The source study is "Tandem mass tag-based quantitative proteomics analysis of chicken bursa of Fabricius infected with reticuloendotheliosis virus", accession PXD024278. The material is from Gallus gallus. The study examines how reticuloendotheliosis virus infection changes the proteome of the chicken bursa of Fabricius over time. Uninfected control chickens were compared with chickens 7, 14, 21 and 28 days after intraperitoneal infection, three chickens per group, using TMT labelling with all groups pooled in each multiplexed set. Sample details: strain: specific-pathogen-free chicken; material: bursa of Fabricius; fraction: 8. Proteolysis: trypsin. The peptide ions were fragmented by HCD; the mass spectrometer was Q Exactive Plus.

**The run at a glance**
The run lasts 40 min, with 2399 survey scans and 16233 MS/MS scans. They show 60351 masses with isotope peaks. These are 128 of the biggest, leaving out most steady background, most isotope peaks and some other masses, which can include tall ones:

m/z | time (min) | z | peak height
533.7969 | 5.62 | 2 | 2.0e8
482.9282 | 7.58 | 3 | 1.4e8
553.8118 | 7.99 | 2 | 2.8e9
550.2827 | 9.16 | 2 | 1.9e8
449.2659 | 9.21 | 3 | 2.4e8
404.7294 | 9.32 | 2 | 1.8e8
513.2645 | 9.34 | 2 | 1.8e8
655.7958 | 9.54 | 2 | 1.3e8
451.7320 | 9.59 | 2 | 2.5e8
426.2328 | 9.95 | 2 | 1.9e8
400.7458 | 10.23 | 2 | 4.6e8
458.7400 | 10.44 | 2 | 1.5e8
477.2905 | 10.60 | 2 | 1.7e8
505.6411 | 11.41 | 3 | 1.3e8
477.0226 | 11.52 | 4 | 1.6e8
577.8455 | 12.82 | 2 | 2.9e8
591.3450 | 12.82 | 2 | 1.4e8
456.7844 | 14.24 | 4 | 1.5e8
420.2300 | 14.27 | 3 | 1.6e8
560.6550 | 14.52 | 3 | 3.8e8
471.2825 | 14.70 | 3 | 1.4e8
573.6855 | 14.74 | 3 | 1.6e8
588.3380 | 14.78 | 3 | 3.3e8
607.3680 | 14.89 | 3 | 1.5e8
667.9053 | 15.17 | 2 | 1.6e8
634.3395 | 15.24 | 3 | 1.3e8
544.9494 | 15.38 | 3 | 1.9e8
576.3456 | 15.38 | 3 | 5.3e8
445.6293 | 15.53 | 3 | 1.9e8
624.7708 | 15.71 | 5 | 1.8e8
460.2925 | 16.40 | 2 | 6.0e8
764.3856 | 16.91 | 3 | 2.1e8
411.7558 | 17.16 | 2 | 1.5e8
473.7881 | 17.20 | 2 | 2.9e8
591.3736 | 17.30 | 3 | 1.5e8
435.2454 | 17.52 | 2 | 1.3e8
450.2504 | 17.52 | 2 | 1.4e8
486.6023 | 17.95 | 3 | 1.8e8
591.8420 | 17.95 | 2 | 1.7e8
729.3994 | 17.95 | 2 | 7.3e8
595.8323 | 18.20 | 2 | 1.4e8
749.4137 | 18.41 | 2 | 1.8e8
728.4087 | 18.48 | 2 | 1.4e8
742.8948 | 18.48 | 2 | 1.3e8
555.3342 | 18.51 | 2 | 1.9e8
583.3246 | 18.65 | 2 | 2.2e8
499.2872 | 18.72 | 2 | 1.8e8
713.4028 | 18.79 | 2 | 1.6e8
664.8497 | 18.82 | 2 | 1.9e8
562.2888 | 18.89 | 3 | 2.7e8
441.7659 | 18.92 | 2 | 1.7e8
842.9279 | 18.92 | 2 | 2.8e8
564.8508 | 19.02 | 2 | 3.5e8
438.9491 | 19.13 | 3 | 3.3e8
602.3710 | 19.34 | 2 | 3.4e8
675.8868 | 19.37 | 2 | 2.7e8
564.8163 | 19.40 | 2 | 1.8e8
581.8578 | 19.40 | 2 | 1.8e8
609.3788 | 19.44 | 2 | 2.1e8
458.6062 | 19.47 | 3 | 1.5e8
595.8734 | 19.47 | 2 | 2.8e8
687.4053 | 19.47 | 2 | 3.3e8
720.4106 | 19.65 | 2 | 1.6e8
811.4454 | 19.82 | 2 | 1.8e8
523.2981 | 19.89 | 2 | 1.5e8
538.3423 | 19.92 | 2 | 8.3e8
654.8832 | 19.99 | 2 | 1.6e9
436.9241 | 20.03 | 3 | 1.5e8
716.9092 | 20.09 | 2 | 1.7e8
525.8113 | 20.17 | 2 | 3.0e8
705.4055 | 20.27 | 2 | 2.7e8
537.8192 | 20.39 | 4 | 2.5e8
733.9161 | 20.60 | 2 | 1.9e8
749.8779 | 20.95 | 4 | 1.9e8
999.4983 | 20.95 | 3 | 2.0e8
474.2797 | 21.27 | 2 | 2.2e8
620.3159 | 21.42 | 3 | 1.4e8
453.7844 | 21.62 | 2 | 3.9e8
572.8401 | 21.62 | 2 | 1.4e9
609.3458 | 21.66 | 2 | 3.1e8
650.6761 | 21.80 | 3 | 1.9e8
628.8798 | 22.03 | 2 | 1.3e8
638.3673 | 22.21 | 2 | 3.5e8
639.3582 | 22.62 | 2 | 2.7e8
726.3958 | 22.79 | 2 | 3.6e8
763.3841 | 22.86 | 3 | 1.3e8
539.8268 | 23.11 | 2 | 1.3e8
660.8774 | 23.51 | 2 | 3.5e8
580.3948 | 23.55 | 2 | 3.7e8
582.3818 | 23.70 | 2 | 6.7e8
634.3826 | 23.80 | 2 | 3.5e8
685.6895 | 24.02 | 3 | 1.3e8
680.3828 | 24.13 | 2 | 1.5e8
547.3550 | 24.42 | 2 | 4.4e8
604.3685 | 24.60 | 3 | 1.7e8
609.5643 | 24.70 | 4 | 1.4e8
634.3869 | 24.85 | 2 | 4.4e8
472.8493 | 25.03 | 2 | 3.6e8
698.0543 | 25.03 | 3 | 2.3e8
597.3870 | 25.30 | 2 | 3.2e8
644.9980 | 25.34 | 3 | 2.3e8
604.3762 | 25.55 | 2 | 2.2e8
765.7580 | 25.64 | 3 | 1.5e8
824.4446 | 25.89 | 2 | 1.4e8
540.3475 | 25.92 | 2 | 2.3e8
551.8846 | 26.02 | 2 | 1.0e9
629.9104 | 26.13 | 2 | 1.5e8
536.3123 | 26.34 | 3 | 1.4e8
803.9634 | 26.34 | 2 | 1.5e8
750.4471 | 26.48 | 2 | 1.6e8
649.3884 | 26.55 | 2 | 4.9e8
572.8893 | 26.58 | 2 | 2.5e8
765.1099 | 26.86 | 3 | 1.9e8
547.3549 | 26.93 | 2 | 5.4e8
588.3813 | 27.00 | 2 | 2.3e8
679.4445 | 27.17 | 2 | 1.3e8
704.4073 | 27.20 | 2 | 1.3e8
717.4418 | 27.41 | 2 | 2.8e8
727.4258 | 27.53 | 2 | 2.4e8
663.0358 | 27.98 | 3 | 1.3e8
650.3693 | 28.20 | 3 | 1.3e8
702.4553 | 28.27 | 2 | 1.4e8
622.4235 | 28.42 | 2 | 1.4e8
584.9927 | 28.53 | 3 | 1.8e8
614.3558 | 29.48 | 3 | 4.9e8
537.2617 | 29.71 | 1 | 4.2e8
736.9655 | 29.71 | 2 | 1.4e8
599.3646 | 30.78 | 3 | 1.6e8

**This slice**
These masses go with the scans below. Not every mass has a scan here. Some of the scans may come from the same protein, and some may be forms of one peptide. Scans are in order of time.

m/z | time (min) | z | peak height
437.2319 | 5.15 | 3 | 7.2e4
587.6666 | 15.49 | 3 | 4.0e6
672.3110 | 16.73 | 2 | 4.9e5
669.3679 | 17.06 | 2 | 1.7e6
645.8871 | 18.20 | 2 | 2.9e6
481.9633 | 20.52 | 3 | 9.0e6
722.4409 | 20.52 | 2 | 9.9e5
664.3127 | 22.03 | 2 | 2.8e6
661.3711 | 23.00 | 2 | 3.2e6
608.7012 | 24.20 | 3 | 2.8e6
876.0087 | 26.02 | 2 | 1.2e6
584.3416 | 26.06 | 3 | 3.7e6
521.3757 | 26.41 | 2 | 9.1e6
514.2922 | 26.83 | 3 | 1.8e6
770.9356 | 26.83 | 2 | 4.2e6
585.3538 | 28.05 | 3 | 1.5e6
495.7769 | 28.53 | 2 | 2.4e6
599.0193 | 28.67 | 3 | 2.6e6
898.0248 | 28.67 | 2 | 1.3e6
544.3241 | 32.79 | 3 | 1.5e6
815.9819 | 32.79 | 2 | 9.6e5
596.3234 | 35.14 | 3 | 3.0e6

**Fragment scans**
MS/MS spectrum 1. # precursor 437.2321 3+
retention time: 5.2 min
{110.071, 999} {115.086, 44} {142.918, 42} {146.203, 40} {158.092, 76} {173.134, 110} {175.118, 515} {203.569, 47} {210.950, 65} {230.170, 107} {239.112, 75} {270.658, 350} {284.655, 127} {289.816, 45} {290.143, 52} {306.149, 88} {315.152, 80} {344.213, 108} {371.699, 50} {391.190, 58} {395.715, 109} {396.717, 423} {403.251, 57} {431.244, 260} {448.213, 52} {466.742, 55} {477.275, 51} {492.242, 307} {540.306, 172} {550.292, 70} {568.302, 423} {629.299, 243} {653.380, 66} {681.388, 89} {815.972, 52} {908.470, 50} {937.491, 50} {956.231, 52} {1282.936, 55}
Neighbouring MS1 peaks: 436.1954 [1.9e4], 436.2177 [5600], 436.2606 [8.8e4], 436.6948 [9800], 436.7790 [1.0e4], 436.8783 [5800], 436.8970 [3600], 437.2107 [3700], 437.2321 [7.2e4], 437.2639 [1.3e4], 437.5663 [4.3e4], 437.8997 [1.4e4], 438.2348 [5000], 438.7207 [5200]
Assigned peaks:
110.07 immonium H
158.09 y1-NH3
175.12 y1
230.17 intact tag
239.11 internal HT
284.66 b3²⁺
290.14 y2
306.15 y5-H2O²⁺
315.15 y5²⁺
344.21 b1
371.70 y6²⁺
391.19 y3
403.25 a2
431.24 b2
492.24 y4
540.31 a3
550.29 b3-H2O
568.30 b3
629.30 y5
681.39 b4
Sequence: (+229.16)-NSHLHTTDR [near certain]
Source protein: BicC family RNA binding protein 1 (BICC1, A0A8V0Y4G5)

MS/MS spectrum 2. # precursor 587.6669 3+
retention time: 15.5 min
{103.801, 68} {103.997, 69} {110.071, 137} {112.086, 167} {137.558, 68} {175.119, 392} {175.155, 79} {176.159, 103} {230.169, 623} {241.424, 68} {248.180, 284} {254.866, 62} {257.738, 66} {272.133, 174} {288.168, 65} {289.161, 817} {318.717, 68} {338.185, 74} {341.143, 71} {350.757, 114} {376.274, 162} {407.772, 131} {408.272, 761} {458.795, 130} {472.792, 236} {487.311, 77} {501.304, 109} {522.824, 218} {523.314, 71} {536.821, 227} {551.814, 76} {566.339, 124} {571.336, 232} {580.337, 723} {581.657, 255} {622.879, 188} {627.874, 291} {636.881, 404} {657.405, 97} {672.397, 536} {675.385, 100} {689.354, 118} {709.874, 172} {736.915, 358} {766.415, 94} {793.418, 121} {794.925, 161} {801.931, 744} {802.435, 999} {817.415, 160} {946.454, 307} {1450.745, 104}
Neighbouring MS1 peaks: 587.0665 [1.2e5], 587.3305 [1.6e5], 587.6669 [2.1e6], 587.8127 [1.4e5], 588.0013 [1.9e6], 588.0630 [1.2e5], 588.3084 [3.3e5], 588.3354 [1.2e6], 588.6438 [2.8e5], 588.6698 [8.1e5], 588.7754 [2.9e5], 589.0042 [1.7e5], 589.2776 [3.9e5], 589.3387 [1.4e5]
Assigned peaks:
112.09 immonium R-NH3
175.12 y1
230.17 intact tag
272.13 y2-NH3
289.16 y2
350.76 b2²⁺
408.27 b3²⁺
472.79 b4²⁺
501.30 b5²⁺
536.82 b6²⁺
571.34 b7-H2O²⁺
580.34 b7²⁺
581.66 parent-H2O³⁺
627.87 b8-H2O²⁺
636.88 b8²⁺
672.40 b9²⁺
689.35 y6
709.87 y11²⁺
736.92 b10²⁺
817.42 y8
946.45 y9
Sequence: (+229.16)-LK(+229.16)DEGASLAENR [near certain]
Source protein: Tetratricopeptide repeat domain 33 (TTC33, F1NB44)

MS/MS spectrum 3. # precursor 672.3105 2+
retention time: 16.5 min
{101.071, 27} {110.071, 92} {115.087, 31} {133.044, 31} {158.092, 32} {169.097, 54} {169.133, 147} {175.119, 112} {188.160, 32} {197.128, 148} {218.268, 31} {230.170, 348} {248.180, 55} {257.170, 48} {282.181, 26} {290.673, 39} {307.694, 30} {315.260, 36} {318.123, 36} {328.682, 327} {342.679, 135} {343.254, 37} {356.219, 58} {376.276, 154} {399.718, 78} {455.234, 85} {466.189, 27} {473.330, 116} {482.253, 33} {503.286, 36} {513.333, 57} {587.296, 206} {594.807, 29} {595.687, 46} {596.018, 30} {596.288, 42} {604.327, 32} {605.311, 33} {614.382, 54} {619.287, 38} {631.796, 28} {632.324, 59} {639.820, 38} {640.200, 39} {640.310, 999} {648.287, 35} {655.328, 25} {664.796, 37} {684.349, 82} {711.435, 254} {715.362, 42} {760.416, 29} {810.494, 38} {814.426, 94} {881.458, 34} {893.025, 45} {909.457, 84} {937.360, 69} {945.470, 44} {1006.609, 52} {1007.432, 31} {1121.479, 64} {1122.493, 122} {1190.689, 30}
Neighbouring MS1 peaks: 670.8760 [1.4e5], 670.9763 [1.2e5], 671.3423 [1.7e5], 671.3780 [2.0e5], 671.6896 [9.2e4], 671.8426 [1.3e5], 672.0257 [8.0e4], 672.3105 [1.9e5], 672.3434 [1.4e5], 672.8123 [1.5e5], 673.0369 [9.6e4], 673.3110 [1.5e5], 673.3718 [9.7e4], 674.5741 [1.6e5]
Assigned peaks:
133.04 immonium C(cam)
158.09 y1-NH3
175.12 y1
230.17 intact tag
315.26 a1
318.12 y2-NH3
343.25 b1
466.19 y3
503.29 b2
604.33 a3
632.32 b3
640.31 parent-CH4SO²⁺
715.36 b4-CH4SO
814.43 b5-CH4SO
945.47 b6-CH4SO
Sequence: (+229.16)-IC(+57.02)EM(+15.99)VMC(+57.02)R [very likely]
Source protein: aldose reductase (LOC418170, E1BVD1)

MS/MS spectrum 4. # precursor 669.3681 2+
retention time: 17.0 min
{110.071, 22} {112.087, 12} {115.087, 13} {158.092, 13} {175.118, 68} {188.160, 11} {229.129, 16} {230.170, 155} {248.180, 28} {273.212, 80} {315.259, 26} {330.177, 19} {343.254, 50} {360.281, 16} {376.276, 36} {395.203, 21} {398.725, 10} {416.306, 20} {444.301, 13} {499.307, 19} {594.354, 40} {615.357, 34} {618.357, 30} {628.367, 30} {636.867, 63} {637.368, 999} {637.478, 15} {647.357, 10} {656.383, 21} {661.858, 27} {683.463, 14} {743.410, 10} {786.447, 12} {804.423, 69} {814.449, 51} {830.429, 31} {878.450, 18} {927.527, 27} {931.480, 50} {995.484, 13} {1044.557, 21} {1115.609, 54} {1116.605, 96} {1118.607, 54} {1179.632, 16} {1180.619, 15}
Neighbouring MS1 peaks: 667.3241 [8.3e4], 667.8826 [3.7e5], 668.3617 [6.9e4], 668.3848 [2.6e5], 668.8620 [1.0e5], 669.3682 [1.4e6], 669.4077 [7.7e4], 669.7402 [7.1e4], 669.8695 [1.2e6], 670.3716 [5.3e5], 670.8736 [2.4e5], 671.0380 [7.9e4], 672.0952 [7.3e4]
Assigned peaks:
112.09 immonium R-NH3
158.09 y1-NH3
175.12 y1
229.13 y2-NH3
230.17 intact tag
315.26 a1
330.18 y3-NH3
343.25 b1
416.31 a2
444.30 b2
618.36 y6
637.37 parent-CH4SO²⁺
656.38 b4-CH4SO
743.41 b5-CH4SO
814.45 b6-CH4SO
878.45 b6
931.48 y9-CH4SO
995.48 y9
Sequence: (+229.16)-LTM(+15.99)ESALTAR [very likely]
Source protein: Unconventional myosin-Ic (MYO1C, A0A8V1AHL9)

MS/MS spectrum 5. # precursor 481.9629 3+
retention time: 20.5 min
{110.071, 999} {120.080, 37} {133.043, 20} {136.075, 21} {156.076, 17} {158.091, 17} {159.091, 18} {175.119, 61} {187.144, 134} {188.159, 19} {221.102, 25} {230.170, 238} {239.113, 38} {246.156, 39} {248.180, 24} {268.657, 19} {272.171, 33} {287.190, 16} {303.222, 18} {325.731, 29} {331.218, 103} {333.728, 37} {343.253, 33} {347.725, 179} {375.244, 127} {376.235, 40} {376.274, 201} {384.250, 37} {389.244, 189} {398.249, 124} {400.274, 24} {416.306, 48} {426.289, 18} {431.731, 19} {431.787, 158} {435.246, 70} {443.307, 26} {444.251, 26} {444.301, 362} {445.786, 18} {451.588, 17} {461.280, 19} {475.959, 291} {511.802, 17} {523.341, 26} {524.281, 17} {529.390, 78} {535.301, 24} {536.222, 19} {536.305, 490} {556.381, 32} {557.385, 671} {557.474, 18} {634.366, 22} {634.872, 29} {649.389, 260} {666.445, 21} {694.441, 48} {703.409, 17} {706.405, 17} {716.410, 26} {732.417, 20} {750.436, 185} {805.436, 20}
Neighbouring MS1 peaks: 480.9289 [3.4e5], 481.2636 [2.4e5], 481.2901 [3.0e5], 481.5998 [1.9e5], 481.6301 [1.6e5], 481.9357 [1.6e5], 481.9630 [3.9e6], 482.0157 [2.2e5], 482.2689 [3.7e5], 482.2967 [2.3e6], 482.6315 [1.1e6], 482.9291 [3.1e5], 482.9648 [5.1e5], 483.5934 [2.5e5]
Assigned peaks:
110.07 immonium H
133.04 immonium C(cam)
221.10 internal HT-H2O
230.17 intact tag
239.11 internal HT
268.66 y2²⁺
303.22 a1
331.22 b1
347.73 b4²⁺
376.27 y1
389.24 b5-H2O²⁺
398.25 b5²⁺
416.31 a2
426.29 b2-H2O
435.25 y5-H2O²⁺
444.25 y5²⁺
444.30 b2
445.79 b6-H2O²⁺
475.96 parent-H2O³⁺
529.39 a3
536.31 y2
557.39 b3
649.39 y3
666.45 a4
694.44 b4
750.44 y4
Sequence: (+229.16)-TLLHTLC(+57.02)K(+229.16) [near certain]
Source protein: Cytoskeleton associated protein 5 (CKAP5, A0A3Q2U985)

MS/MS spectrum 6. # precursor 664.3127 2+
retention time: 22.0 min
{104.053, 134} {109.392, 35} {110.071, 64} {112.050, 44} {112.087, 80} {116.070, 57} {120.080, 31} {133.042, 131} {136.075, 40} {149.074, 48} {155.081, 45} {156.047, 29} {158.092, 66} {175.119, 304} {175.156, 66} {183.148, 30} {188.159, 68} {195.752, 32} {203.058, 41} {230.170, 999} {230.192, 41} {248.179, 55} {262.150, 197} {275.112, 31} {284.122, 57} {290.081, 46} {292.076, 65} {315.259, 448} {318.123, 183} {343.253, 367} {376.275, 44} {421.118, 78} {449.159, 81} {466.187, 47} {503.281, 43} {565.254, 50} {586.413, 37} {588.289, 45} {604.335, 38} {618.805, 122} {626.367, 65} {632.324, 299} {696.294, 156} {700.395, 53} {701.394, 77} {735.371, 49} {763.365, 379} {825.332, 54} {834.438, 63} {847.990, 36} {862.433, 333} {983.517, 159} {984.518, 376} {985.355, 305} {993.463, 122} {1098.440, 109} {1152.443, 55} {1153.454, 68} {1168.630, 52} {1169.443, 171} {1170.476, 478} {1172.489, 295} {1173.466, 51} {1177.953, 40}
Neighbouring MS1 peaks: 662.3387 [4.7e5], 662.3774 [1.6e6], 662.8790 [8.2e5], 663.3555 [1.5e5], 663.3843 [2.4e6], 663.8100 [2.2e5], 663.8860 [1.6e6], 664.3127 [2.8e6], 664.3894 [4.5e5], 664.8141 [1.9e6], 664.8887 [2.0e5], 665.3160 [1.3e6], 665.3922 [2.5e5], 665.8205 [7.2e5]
Relative to scan 3, this peptide measures about 16.00 Da lighter. Shared peaks include scan 3's b1, b2, b3, y1 and y3.
Assigned peaks:
104.05 immonium M
112.09 immonium R-NH3
133.04 immonium C(cam)
158.09 y1-NH3
175.12 y1
230.17 intact tag
290.08 internal C(+57.02)E
292.08 internal MC(+57.02)
315.26 a1
318.12 y2-NH3
343.25 b1
421.12 internal C(+57.02)EM
449.16 y3-NH3
466.19 y3
503.28 b2
565.25 y4
604.34 a3
632.32 b3
696.29 y5
735.37 a4
763.37 b4
825.33 y6
834.44 a5
862.43 b5
985.36 y7
993.46 b6
Sequence: (+229.16)-IC(+57.02)EMVMC(+57.02)R [near certain]
Source protein: aldose reductase (LOC418170, E1BVD1)

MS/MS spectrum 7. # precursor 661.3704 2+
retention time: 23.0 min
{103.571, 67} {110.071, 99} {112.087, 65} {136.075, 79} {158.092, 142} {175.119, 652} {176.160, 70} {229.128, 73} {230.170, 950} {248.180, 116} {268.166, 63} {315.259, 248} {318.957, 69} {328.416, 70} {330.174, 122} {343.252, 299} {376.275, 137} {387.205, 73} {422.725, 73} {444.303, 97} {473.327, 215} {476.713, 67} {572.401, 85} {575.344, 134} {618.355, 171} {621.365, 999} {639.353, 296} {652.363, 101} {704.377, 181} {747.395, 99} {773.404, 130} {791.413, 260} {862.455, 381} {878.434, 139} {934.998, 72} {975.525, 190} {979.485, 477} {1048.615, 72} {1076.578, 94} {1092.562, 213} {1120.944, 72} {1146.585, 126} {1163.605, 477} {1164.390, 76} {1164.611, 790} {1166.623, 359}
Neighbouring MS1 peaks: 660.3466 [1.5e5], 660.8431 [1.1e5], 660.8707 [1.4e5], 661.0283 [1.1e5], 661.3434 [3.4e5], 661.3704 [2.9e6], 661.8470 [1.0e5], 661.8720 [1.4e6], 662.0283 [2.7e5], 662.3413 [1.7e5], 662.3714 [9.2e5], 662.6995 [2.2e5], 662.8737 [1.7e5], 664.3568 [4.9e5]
Relative to scan 4, the neutral mass is about 16.00 Da lighter. Shared peaks include that scan's b1, b2, y1 and y6. Moved by the same mass: scan 4's b6 to 862.46, y9 to 979.49.
Assigned peaks:
112.09 immonium R-NH3
158.09 y1-NH3
175.12 y1
229.13 y2-NH3
230.17 intact tag
315.26 a1
330.17 y3-NH3
343.25 b1
444.30 b2
575.34 b3
618.36 y6
652.36 parent-H2O²⁺
704.38 b4
747.40 y7
773.40 b5-H2O
791.41 b5
862.46 b6
878.43 y8
975.53 b7
979.49 y9
1076.58 b8
Sequence: (+229.16)-LTMESALTAR [near certain]
Source protein: Unconventional myosin-Ic (MYO1C, A0A8V1AHL9)

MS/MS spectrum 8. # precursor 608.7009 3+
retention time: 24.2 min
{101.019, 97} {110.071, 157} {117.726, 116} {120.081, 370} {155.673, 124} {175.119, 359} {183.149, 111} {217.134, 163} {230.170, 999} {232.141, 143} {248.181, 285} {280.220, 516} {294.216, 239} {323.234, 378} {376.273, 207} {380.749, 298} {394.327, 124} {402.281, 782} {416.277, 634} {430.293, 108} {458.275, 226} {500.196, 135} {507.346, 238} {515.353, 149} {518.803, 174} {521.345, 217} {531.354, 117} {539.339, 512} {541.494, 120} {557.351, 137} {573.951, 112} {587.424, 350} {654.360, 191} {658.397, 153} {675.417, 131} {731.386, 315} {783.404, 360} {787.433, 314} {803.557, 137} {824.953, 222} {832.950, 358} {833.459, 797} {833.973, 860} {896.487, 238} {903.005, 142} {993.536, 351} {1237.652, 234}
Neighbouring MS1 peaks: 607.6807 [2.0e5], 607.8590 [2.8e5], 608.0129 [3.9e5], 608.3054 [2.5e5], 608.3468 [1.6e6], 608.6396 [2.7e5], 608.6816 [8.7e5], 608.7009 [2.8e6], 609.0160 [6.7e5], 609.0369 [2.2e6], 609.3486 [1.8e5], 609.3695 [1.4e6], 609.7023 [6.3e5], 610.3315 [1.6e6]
Assigned peaks:
120.08 immonium F
230.17 intact tag
294.22 b1²⁺
376.27 y1
416.28 b3²⁺
521.35 b5²⁺
539.34 y2
587.42 b1
654.36 y3
783.40 y4
803.56 a3
896.49 y5
993.54 y6
1237.65 y8
Sequence: (+229.16)-K(+229.16)PFPLEDYK(+229.16) [near certain]
Source protein: Nucleolar complex protein 3 homolog (NOC3L, A0A8V0Z576)

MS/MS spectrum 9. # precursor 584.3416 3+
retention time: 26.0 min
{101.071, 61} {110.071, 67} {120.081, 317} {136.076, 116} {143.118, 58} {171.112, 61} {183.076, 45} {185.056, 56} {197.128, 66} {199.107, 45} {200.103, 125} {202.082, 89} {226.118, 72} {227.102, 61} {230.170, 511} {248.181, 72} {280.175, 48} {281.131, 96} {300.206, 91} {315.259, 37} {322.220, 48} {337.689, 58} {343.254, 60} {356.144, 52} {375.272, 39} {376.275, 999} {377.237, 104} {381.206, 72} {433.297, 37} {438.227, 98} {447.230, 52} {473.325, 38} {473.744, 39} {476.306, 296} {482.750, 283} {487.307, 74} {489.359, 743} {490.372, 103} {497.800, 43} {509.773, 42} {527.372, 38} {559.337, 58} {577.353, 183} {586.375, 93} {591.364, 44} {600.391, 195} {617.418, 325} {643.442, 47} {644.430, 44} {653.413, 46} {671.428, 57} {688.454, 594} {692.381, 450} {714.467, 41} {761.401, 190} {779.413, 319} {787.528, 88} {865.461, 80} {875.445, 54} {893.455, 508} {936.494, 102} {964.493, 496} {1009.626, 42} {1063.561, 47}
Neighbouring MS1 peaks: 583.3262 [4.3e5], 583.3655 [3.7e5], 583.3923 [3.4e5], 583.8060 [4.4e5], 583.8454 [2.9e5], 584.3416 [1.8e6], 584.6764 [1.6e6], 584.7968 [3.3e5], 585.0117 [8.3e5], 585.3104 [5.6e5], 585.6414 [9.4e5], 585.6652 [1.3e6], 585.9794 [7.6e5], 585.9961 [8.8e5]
Assigned peaks:
101.07 immonium Q
120.08 immonium F
143.12 internal AV-CO
171.11 internal AV
200.10 internal AQ
202.08 internal SN
230.17 intact tag
376.28 y1
377.24 b1
476.31 b2
489.36 y2
577.35 b3
600.39 y3-NH3
617.42 y3
671.43 y4-NH3
688.45 y4
692.38 b4
761.40 b5-H2O
779.41 b5
787.53 y5
865.46 a6
875.45 b6-H2O
893.46 b6
936.49 a7
964.49 b7
1063.56 b8
Sequence: (+229.16)-FVTDSNAVAQLK(+229.16) [near certain]
Source protein: Cytoskeleton associated protein 5 (CKAP5, A0A3Q2U985)

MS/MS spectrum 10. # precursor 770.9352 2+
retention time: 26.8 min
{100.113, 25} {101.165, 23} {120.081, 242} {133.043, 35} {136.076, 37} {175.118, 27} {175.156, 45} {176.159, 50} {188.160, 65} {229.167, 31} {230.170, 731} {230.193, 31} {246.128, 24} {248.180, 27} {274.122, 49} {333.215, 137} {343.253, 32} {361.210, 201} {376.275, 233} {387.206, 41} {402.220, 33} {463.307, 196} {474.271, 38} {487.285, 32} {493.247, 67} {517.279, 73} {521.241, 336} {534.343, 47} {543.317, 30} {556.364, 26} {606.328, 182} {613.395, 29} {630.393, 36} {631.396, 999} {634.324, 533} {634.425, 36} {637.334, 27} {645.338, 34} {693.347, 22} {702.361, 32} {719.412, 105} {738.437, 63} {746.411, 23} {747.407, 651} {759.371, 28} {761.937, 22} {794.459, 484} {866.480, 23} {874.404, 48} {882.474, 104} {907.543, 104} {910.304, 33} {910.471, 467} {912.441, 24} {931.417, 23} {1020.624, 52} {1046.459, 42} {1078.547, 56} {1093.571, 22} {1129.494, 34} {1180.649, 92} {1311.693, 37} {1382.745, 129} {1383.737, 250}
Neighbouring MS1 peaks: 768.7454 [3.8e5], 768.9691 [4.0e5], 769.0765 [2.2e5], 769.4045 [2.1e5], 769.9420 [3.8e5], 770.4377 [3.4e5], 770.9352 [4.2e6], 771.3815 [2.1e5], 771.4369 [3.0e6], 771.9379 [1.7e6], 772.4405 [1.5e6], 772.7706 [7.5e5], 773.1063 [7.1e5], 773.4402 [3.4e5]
Assigned peaks:
133.04 immonium C(cam)
136.08 immonium Y
230.17 intact tag
246.13 internal C(+57.02)L-CO
274.12 internal C(+57.02)L
333.22 a1
361.21 b1
376.28 y1
387.21 internal C(+57.02)LI
463.31 y2
493.25 a2
521.24 b2
534.34 y3
606.33 a3
631.40 y4
634.32 b3
719.41 a4
747.41 b4
794.46 y5
882.47 a5
907.54 y6
910.47 b5
1020.62 y7
1180.65 y8
Sequence: (+229.16)-MC(+57.02)LIYPASK(+229.16) [near certain]
Source protein: Cytoskeleton associated protein 5 (CKAP5, A0A3Q2U985)

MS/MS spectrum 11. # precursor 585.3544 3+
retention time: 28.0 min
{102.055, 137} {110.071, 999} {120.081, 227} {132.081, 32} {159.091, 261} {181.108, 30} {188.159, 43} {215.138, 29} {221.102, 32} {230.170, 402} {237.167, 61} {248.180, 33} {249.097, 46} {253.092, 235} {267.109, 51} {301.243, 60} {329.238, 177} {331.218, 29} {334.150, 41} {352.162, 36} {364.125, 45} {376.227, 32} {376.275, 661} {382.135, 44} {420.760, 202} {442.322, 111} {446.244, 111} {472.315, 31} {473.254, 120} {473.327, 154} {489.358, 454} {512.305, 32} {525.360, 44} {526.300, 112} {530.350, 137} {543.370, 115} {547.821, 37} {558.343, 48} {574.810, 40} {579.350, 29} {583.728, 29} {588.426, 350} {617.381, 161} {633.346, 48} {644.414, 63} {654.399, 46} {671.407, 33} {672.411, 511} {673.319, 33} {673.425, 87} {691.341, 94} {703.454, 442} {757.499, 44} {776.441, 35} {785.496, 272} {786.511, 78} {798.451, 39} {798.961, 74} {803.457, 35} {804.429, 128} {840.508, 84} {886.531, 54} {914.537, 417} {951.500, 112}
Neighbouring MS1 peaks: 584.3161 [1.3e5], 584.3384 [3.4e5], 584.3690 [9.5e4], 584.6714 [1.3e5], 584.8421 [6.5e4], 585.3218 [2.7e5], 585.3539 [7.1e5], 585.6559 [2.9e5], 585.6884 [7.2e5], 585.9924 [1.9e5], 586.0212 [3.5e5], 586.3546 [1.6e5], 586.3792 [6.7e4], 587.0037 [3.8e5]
Assigned peaks:
102.06 immonium E
110.07 immonium H
215.14 internal IT
230.17 intact tag
249.10 internal EH-H2O
253.09 internal HD
267.11 internal EH
301.24 a1
329.24 b1
352.16 internal HDV
364.13 internal EHD-H2O
376.28 y1
382.14 internal EHD
420.76 y5²⁺
442.32 b2
489.36 y2
525.36 b3-H2O
526.30 b7²⁺
543.37 b3
574.81 b8-H2O²⁺
579.35 parent-H2O³⁺
588.43 y3
633.35 b9²⁺
644.41 a4
654.40 b4-H2O
672.41 b4
703.45 y4
757.50 a5
785.50 b5
840.51 y5
914.54 b6
Sequence: (+229.16)-VITELEHDVIK(+229.16) [near certain]
Source protein: Inhibitor of apoptosis protein (ITA, Q90660)

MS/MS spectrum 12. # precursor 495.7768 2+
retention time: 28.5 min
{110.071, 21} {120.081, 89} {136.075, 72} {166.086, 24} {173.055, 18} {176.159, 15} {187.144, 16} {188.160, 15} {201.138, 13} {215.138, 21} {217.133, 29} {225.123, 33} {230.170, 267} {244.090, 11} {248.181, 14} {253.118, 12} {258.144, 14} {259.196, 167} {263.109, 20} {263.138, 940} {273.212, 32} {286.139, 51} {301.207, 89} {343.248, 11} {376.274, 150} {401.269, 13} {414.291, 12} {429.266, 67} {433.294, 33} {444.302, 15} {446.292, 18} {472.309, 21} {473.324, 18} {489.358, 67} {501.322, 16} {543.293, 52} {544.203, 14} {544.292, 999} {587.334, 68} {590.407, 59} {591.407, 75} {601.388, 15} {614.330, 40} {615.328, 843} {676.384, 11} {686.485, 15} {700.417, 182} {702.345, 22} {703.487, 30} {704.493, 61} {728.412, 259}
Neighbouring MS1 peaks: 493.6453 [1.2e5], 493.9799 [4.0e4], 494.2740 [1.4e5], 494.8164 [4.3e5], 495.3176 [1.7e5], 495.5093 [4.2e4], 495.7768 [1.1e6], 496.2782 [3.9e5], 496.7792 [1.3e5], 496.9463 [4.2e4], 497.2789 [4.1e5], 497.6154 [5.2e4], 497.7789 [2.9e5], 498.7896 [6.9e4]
Assigned peaks:
120.08 immonium F
166.09 y1
230.17 intact tag
244.09 internal QD
263.14 y2
273.21 a1
301.21 b1
401.27 a2
429.27 b2
544.29 b3
587.33 a4
615.33 b4
700.42 a5
728.41 b5
Sequence: (+229.16)-AQDALPF [near certain]
Source protein: Cytoskeleton associated protein 5 (CKAP5, A0A3Q2U985)

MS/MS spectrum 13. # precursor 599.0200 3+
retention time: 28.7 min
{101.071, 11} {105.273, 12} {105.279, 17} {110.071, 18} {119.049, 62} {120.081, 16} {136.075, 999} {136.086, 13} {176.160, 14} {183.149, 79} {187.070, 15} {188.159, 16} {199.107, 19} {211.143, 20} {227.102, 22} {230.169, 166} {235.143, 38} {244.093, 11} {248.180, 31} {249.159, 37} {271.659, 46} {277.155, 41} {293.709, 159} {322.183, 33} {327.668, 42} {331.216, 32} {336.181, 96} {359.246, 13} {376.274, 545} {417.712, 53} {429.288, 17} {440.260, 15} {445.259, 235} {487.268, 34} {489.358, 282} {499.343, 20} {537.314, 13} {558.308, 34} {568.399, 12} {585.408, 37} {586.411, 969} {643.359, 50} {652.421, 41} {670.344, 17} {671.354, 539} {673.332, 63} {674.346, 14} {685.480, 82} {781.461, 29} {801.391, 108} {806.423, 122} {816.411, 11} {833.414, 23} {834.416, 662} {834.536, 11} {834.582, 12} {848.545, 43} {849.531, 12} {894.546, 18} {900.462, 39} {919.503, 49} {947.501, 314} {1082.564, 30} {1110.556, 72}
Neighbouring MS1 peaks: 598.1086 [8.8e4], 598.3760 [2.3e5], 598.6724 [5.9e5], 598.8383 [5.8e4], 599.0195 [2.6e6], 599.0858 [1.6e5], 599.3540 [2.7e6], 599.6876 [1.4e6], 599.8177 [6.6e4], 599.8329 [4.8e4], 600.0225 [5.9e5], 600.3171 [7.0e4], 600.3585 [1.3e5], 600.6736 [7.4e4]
Assigned peaks:
136.08 immonium Y
183.15 internal PL-CO
199.11 internal PE-CO
211.14 internal PL
227.10 internal PE
230.17 intact tag
249.16 internal YI-CO
277.16 internal YI
293.71 y3²⁺
331.22 b1
359.25 y1-NH3
376.27 y1
445.26 b2
489.36 y2
568.40 y3-H2O
586.41 y3
643.36 a4
671.35 b4
685.48 y4
806.42 a5
816.41 b5-H2O
834.42 b5
848.55 y5
919.50 a6
947.50 b6
1082.56 a7
1110.56 b7
Sequence: (+229.16)-TNPEYIYVPLK(+229.16) [near certain]
Source protein: NF-kappa-B-repressing factor (RCJMB04_31o11, Q5ZHZ7)
Probable co-eluting peptide: (+229.16)-GAEADQVIEYLK(+229.16), charge 3, m/z 598.67; its peaks: b3 487.27, b4 558.31, y3 652.42, b5 673.33, y4 781.46, b6 801.39, y5 894.55, b7 900.46

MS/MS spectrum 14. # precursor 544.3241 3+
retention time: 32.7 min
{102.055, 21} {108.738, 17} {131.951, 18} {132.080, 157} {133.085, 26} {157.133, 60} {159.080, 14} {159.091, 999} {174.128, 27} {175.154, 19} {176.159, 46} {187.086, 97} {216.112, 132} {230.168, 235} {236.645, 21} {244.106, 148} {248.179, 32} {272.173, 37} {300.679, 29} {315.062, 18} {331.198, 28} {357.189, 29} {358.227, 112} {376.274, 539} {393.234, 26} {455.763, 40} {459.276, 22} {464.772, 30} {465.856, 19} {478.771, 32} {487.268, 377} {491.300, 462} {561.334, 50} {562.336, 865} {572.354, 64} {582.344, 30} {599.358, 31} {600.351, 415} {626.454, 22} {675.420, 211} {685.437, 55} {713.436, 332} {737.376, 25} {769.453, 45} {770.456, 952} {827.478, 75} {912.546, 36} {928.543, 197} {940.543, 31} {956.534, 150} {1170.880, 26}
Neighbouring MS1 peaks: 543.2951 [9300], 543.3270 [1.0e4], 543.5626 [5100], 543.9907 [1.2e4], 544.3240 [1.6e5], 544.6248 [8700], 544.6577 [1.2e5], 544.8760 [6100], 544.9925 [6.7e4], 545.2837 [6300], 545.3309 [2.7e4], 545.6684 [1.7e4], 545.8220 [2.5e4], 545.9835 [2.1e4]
Assigned peaks:
102.06 immonium E
159.09 immonium W
216.11 internal GW-CO
230.17 intact tag
244.11 internal GW
357.19 internal LGW
358.23 b1
376.27 y1
459.28 a2
487.27 b2
491.30 y2
562.34 y3
572.35 a3
582.34 b3-H2O
600.35 b3
675.42 y4
685.44 a4
713.44 b4
770.46 b5
928.54 a6
956.53 b6
Sequence: (+229.16)-QELLGWLADK(+229.16) [near certain]
Source protein: Cytoskeleton associated protein 5 (CKAP5, A0A3Q2U985)

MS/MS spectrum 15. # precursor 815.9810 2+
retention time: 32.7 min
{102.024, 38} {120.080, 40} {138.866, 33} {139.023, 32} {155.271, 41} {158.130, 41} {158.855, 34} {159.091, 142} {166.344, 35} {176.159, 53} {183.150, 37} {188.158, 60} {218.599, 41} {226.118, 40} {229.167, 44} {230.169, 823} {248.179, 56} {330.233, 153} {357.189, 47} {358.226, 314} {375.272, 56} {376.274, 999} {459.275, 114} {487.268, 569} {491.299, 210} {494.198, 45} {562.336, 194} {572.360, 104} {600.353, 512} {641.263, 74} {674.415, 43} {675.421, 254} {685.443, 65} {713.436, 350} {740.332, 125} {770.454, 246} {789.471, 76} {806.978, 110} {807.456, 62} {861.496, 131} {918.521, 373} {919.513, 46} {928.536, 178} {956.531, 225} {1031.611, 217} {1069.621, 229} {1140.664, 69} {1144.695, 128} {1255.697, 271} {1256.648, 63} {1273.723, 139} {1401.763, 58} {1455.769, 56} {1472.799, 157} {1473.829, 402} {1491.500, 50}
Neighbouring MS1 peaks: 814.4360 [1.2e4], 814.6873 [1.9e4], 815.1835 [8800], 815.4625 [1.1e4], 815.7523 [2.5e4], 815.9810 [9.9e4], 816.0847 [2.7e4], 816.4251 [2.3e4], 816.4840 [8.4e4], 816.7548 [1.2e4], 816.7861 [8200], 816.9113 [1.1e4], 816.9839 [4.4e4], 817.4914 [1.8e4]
Same neutral mass as scan 14, in a different charge state and at about the same time. The peaks in common include scan 14's b3, b4, b5, b6, y1, y2, y3 and y4.
Assigned peaks:
159.09 immonium W
230.17 intact tag
330.23 a1
357.19 internal LGW
358.23 b1
376.27 y1
459.28 a2
487.27 b2
491.30 y2
562.34 y3
572.36 a3
600.35 b3
675.42 y4
685.44 a4
713.44 b4
770.45 b5
806.98 parent-H2O²⁺
807.46 parent-NH3²⁺
861.50 y5
918.52 y6
928.54 a6
956.53 b6
1031.61 y7
1069.62 b7
1140.66 b8
1144.70 y8
1255.70 b9
1273.72 y9
Sequence: (+229.16)-QELLGWLADK(+229.16) [near certain]
Source protein: Cytoskeleton associated protein 5 (CKAP5, A0A3Q2U985)

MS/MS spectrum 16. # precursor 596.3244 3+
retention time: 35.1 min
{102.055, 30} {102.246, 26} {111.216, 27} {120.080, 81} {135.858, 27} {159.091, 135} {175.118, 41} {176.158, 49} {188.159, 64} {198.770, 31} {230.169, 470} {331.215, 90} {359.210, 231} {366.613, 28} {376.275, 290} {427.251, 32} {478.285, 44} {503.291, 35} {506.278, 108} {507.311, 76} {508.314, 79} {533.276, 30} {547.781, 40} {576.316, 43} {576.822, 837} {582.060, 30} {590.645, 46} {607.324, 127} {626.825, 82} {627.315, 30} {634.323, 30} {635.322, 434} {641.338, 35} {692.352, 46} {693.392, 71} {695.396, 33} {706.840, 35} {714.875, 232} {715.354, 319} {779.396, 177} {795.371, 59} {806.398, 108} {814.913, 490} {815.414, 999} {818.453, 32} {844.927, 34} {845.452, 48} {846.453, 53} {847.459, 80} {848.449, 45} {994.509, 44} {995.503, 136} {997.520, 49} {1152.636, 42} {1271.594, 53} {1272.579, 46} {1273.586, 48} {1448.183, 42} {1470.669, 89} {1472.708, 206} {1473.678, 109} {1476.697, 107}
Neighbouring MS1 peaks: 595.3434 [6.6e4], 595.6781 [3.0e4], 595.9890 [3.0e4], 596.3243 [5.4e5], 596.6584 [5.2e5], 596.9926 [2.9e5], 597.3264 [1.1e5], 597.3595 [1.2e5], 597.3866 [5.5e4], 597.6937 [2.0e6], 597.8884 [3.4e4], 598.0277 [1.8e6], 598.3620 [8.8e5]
Assigned peaks:
102.06 immonium E
120.08 immonium F
230.17 intact tag
331.22 a1
359.21 b1
376.28 y1
427.25 y5²⁺
478.29 a2
503.29 y7-H2O²⁺
506.28 b2
576.82 y8²⁺
590.65 parent-NH3³⁺
607.32 a3
635.32 b3
641.34 y9²⁺
714.88 y10²⁺
1152.64 y8
Sequence: (+229.16)-EFEEGLVSQYK(+229.16) [toss-up]
Source protein: Nucleolar complex protein 3 homolog (NOC3L, A0A8V0Z576), if the peptide is right

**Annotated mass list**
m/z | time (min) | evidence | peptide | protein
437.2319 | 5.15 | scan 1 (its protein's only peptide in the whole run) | (+229.16)-NSHLHTTDR | BICC1 (rests on one peptide)
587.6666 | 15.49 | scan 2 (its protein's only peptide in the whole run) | (+229.16)-LK(+229.16)DEGASLAENR | TTC33 (rests on one peptide)
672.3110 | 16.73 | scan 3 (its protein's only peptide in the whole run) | (+229.16)-IC(+57.02)EM(+15.99)VMC(+57.02)R | aldose reductase (E1BVD1) (rests on one peptide)
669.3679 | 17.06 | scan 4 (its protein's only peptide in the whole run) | (+229.16)-LTM(+15.99)ESALTAR | MYO1C (rests on one peptide)
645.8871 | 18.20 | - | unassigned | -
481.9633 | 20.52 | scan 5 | (+229.16)-TLLHTLC(+57.02)K(+229.16) | CKAP5
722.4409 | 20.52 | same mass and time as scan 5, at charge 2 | (+229.16)-TLLHTLC(+57.02)K(+229.16) | CKAP5
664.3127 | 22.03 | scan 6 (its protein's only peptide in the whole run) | (+229.16)-IC(+57.02)EMVMC(+57.02)R | aldose reductase (E1BVD1) (rests on one peptide)
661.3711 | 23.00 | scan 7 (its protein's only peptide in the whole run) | (+229.16)-LTMESALTAR | MYO1C (rests on one peptide)
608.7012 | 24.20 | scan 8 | (+229.16)-K(+229.16)PFPLEDYK(+229.16) | NOC3L
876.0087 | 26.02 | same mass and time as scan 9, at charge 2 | (+229.16)-FVTDSNAVAQLK(+229.16) | CKAP5
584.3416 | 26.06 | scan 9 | (+229.16)-FVTDSNAVAQLK(+229.16) | CKAP5
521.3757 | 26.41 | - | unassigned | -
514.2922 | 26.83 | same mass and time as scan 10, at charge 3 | (+229.16)-MC(+57.02)LIYPASK(+229.16) | CKAP5
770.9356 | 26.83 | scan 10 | (+229.16)-MC(+57.02)LIYPASK(+229.16) | CKAP5
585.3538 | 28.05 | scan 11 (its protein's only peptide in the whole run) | (+229.16)-VITELEHDVIK(+229.16) | ITA (rests on one peptide)
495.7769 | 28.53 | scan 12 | (+229.16)-AQDALPF | CKAP5
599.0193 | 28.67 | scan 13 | (+229.16)-TNPEYIYVPLK(+229.16) | NF-kappa-B-repressing factor (Q5ZHZ7)
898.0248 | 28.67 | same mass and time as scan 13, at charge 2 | (+229.16)-TNPEYIYVPLK(+229.16) | NF-kappa-B-repressing factor (Q5ZHZ7)
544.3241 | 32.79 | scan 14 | (+229.16)-QELLGWLADK(+229.16) | CKAP5
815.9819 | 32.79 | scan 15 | (+229.16)-QELLGWLADK(+229.16) | CKAP5
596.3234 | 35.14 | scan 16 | (+229.16)-EFEEGLVSQYK(+229.16) (uncertain) | NOC3L, if the peptide is right

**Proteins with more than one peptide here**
- Scans 5, 9, 10, 12, 14 and 15: 5 peptides of Cytoskeleton associated protein 5 (CKAP5, A0A3Q2U985). These scans cover residues 56-67, 995-1004, 1037-1043, 1352-1360 and 1798-1805 of its 2073 residues.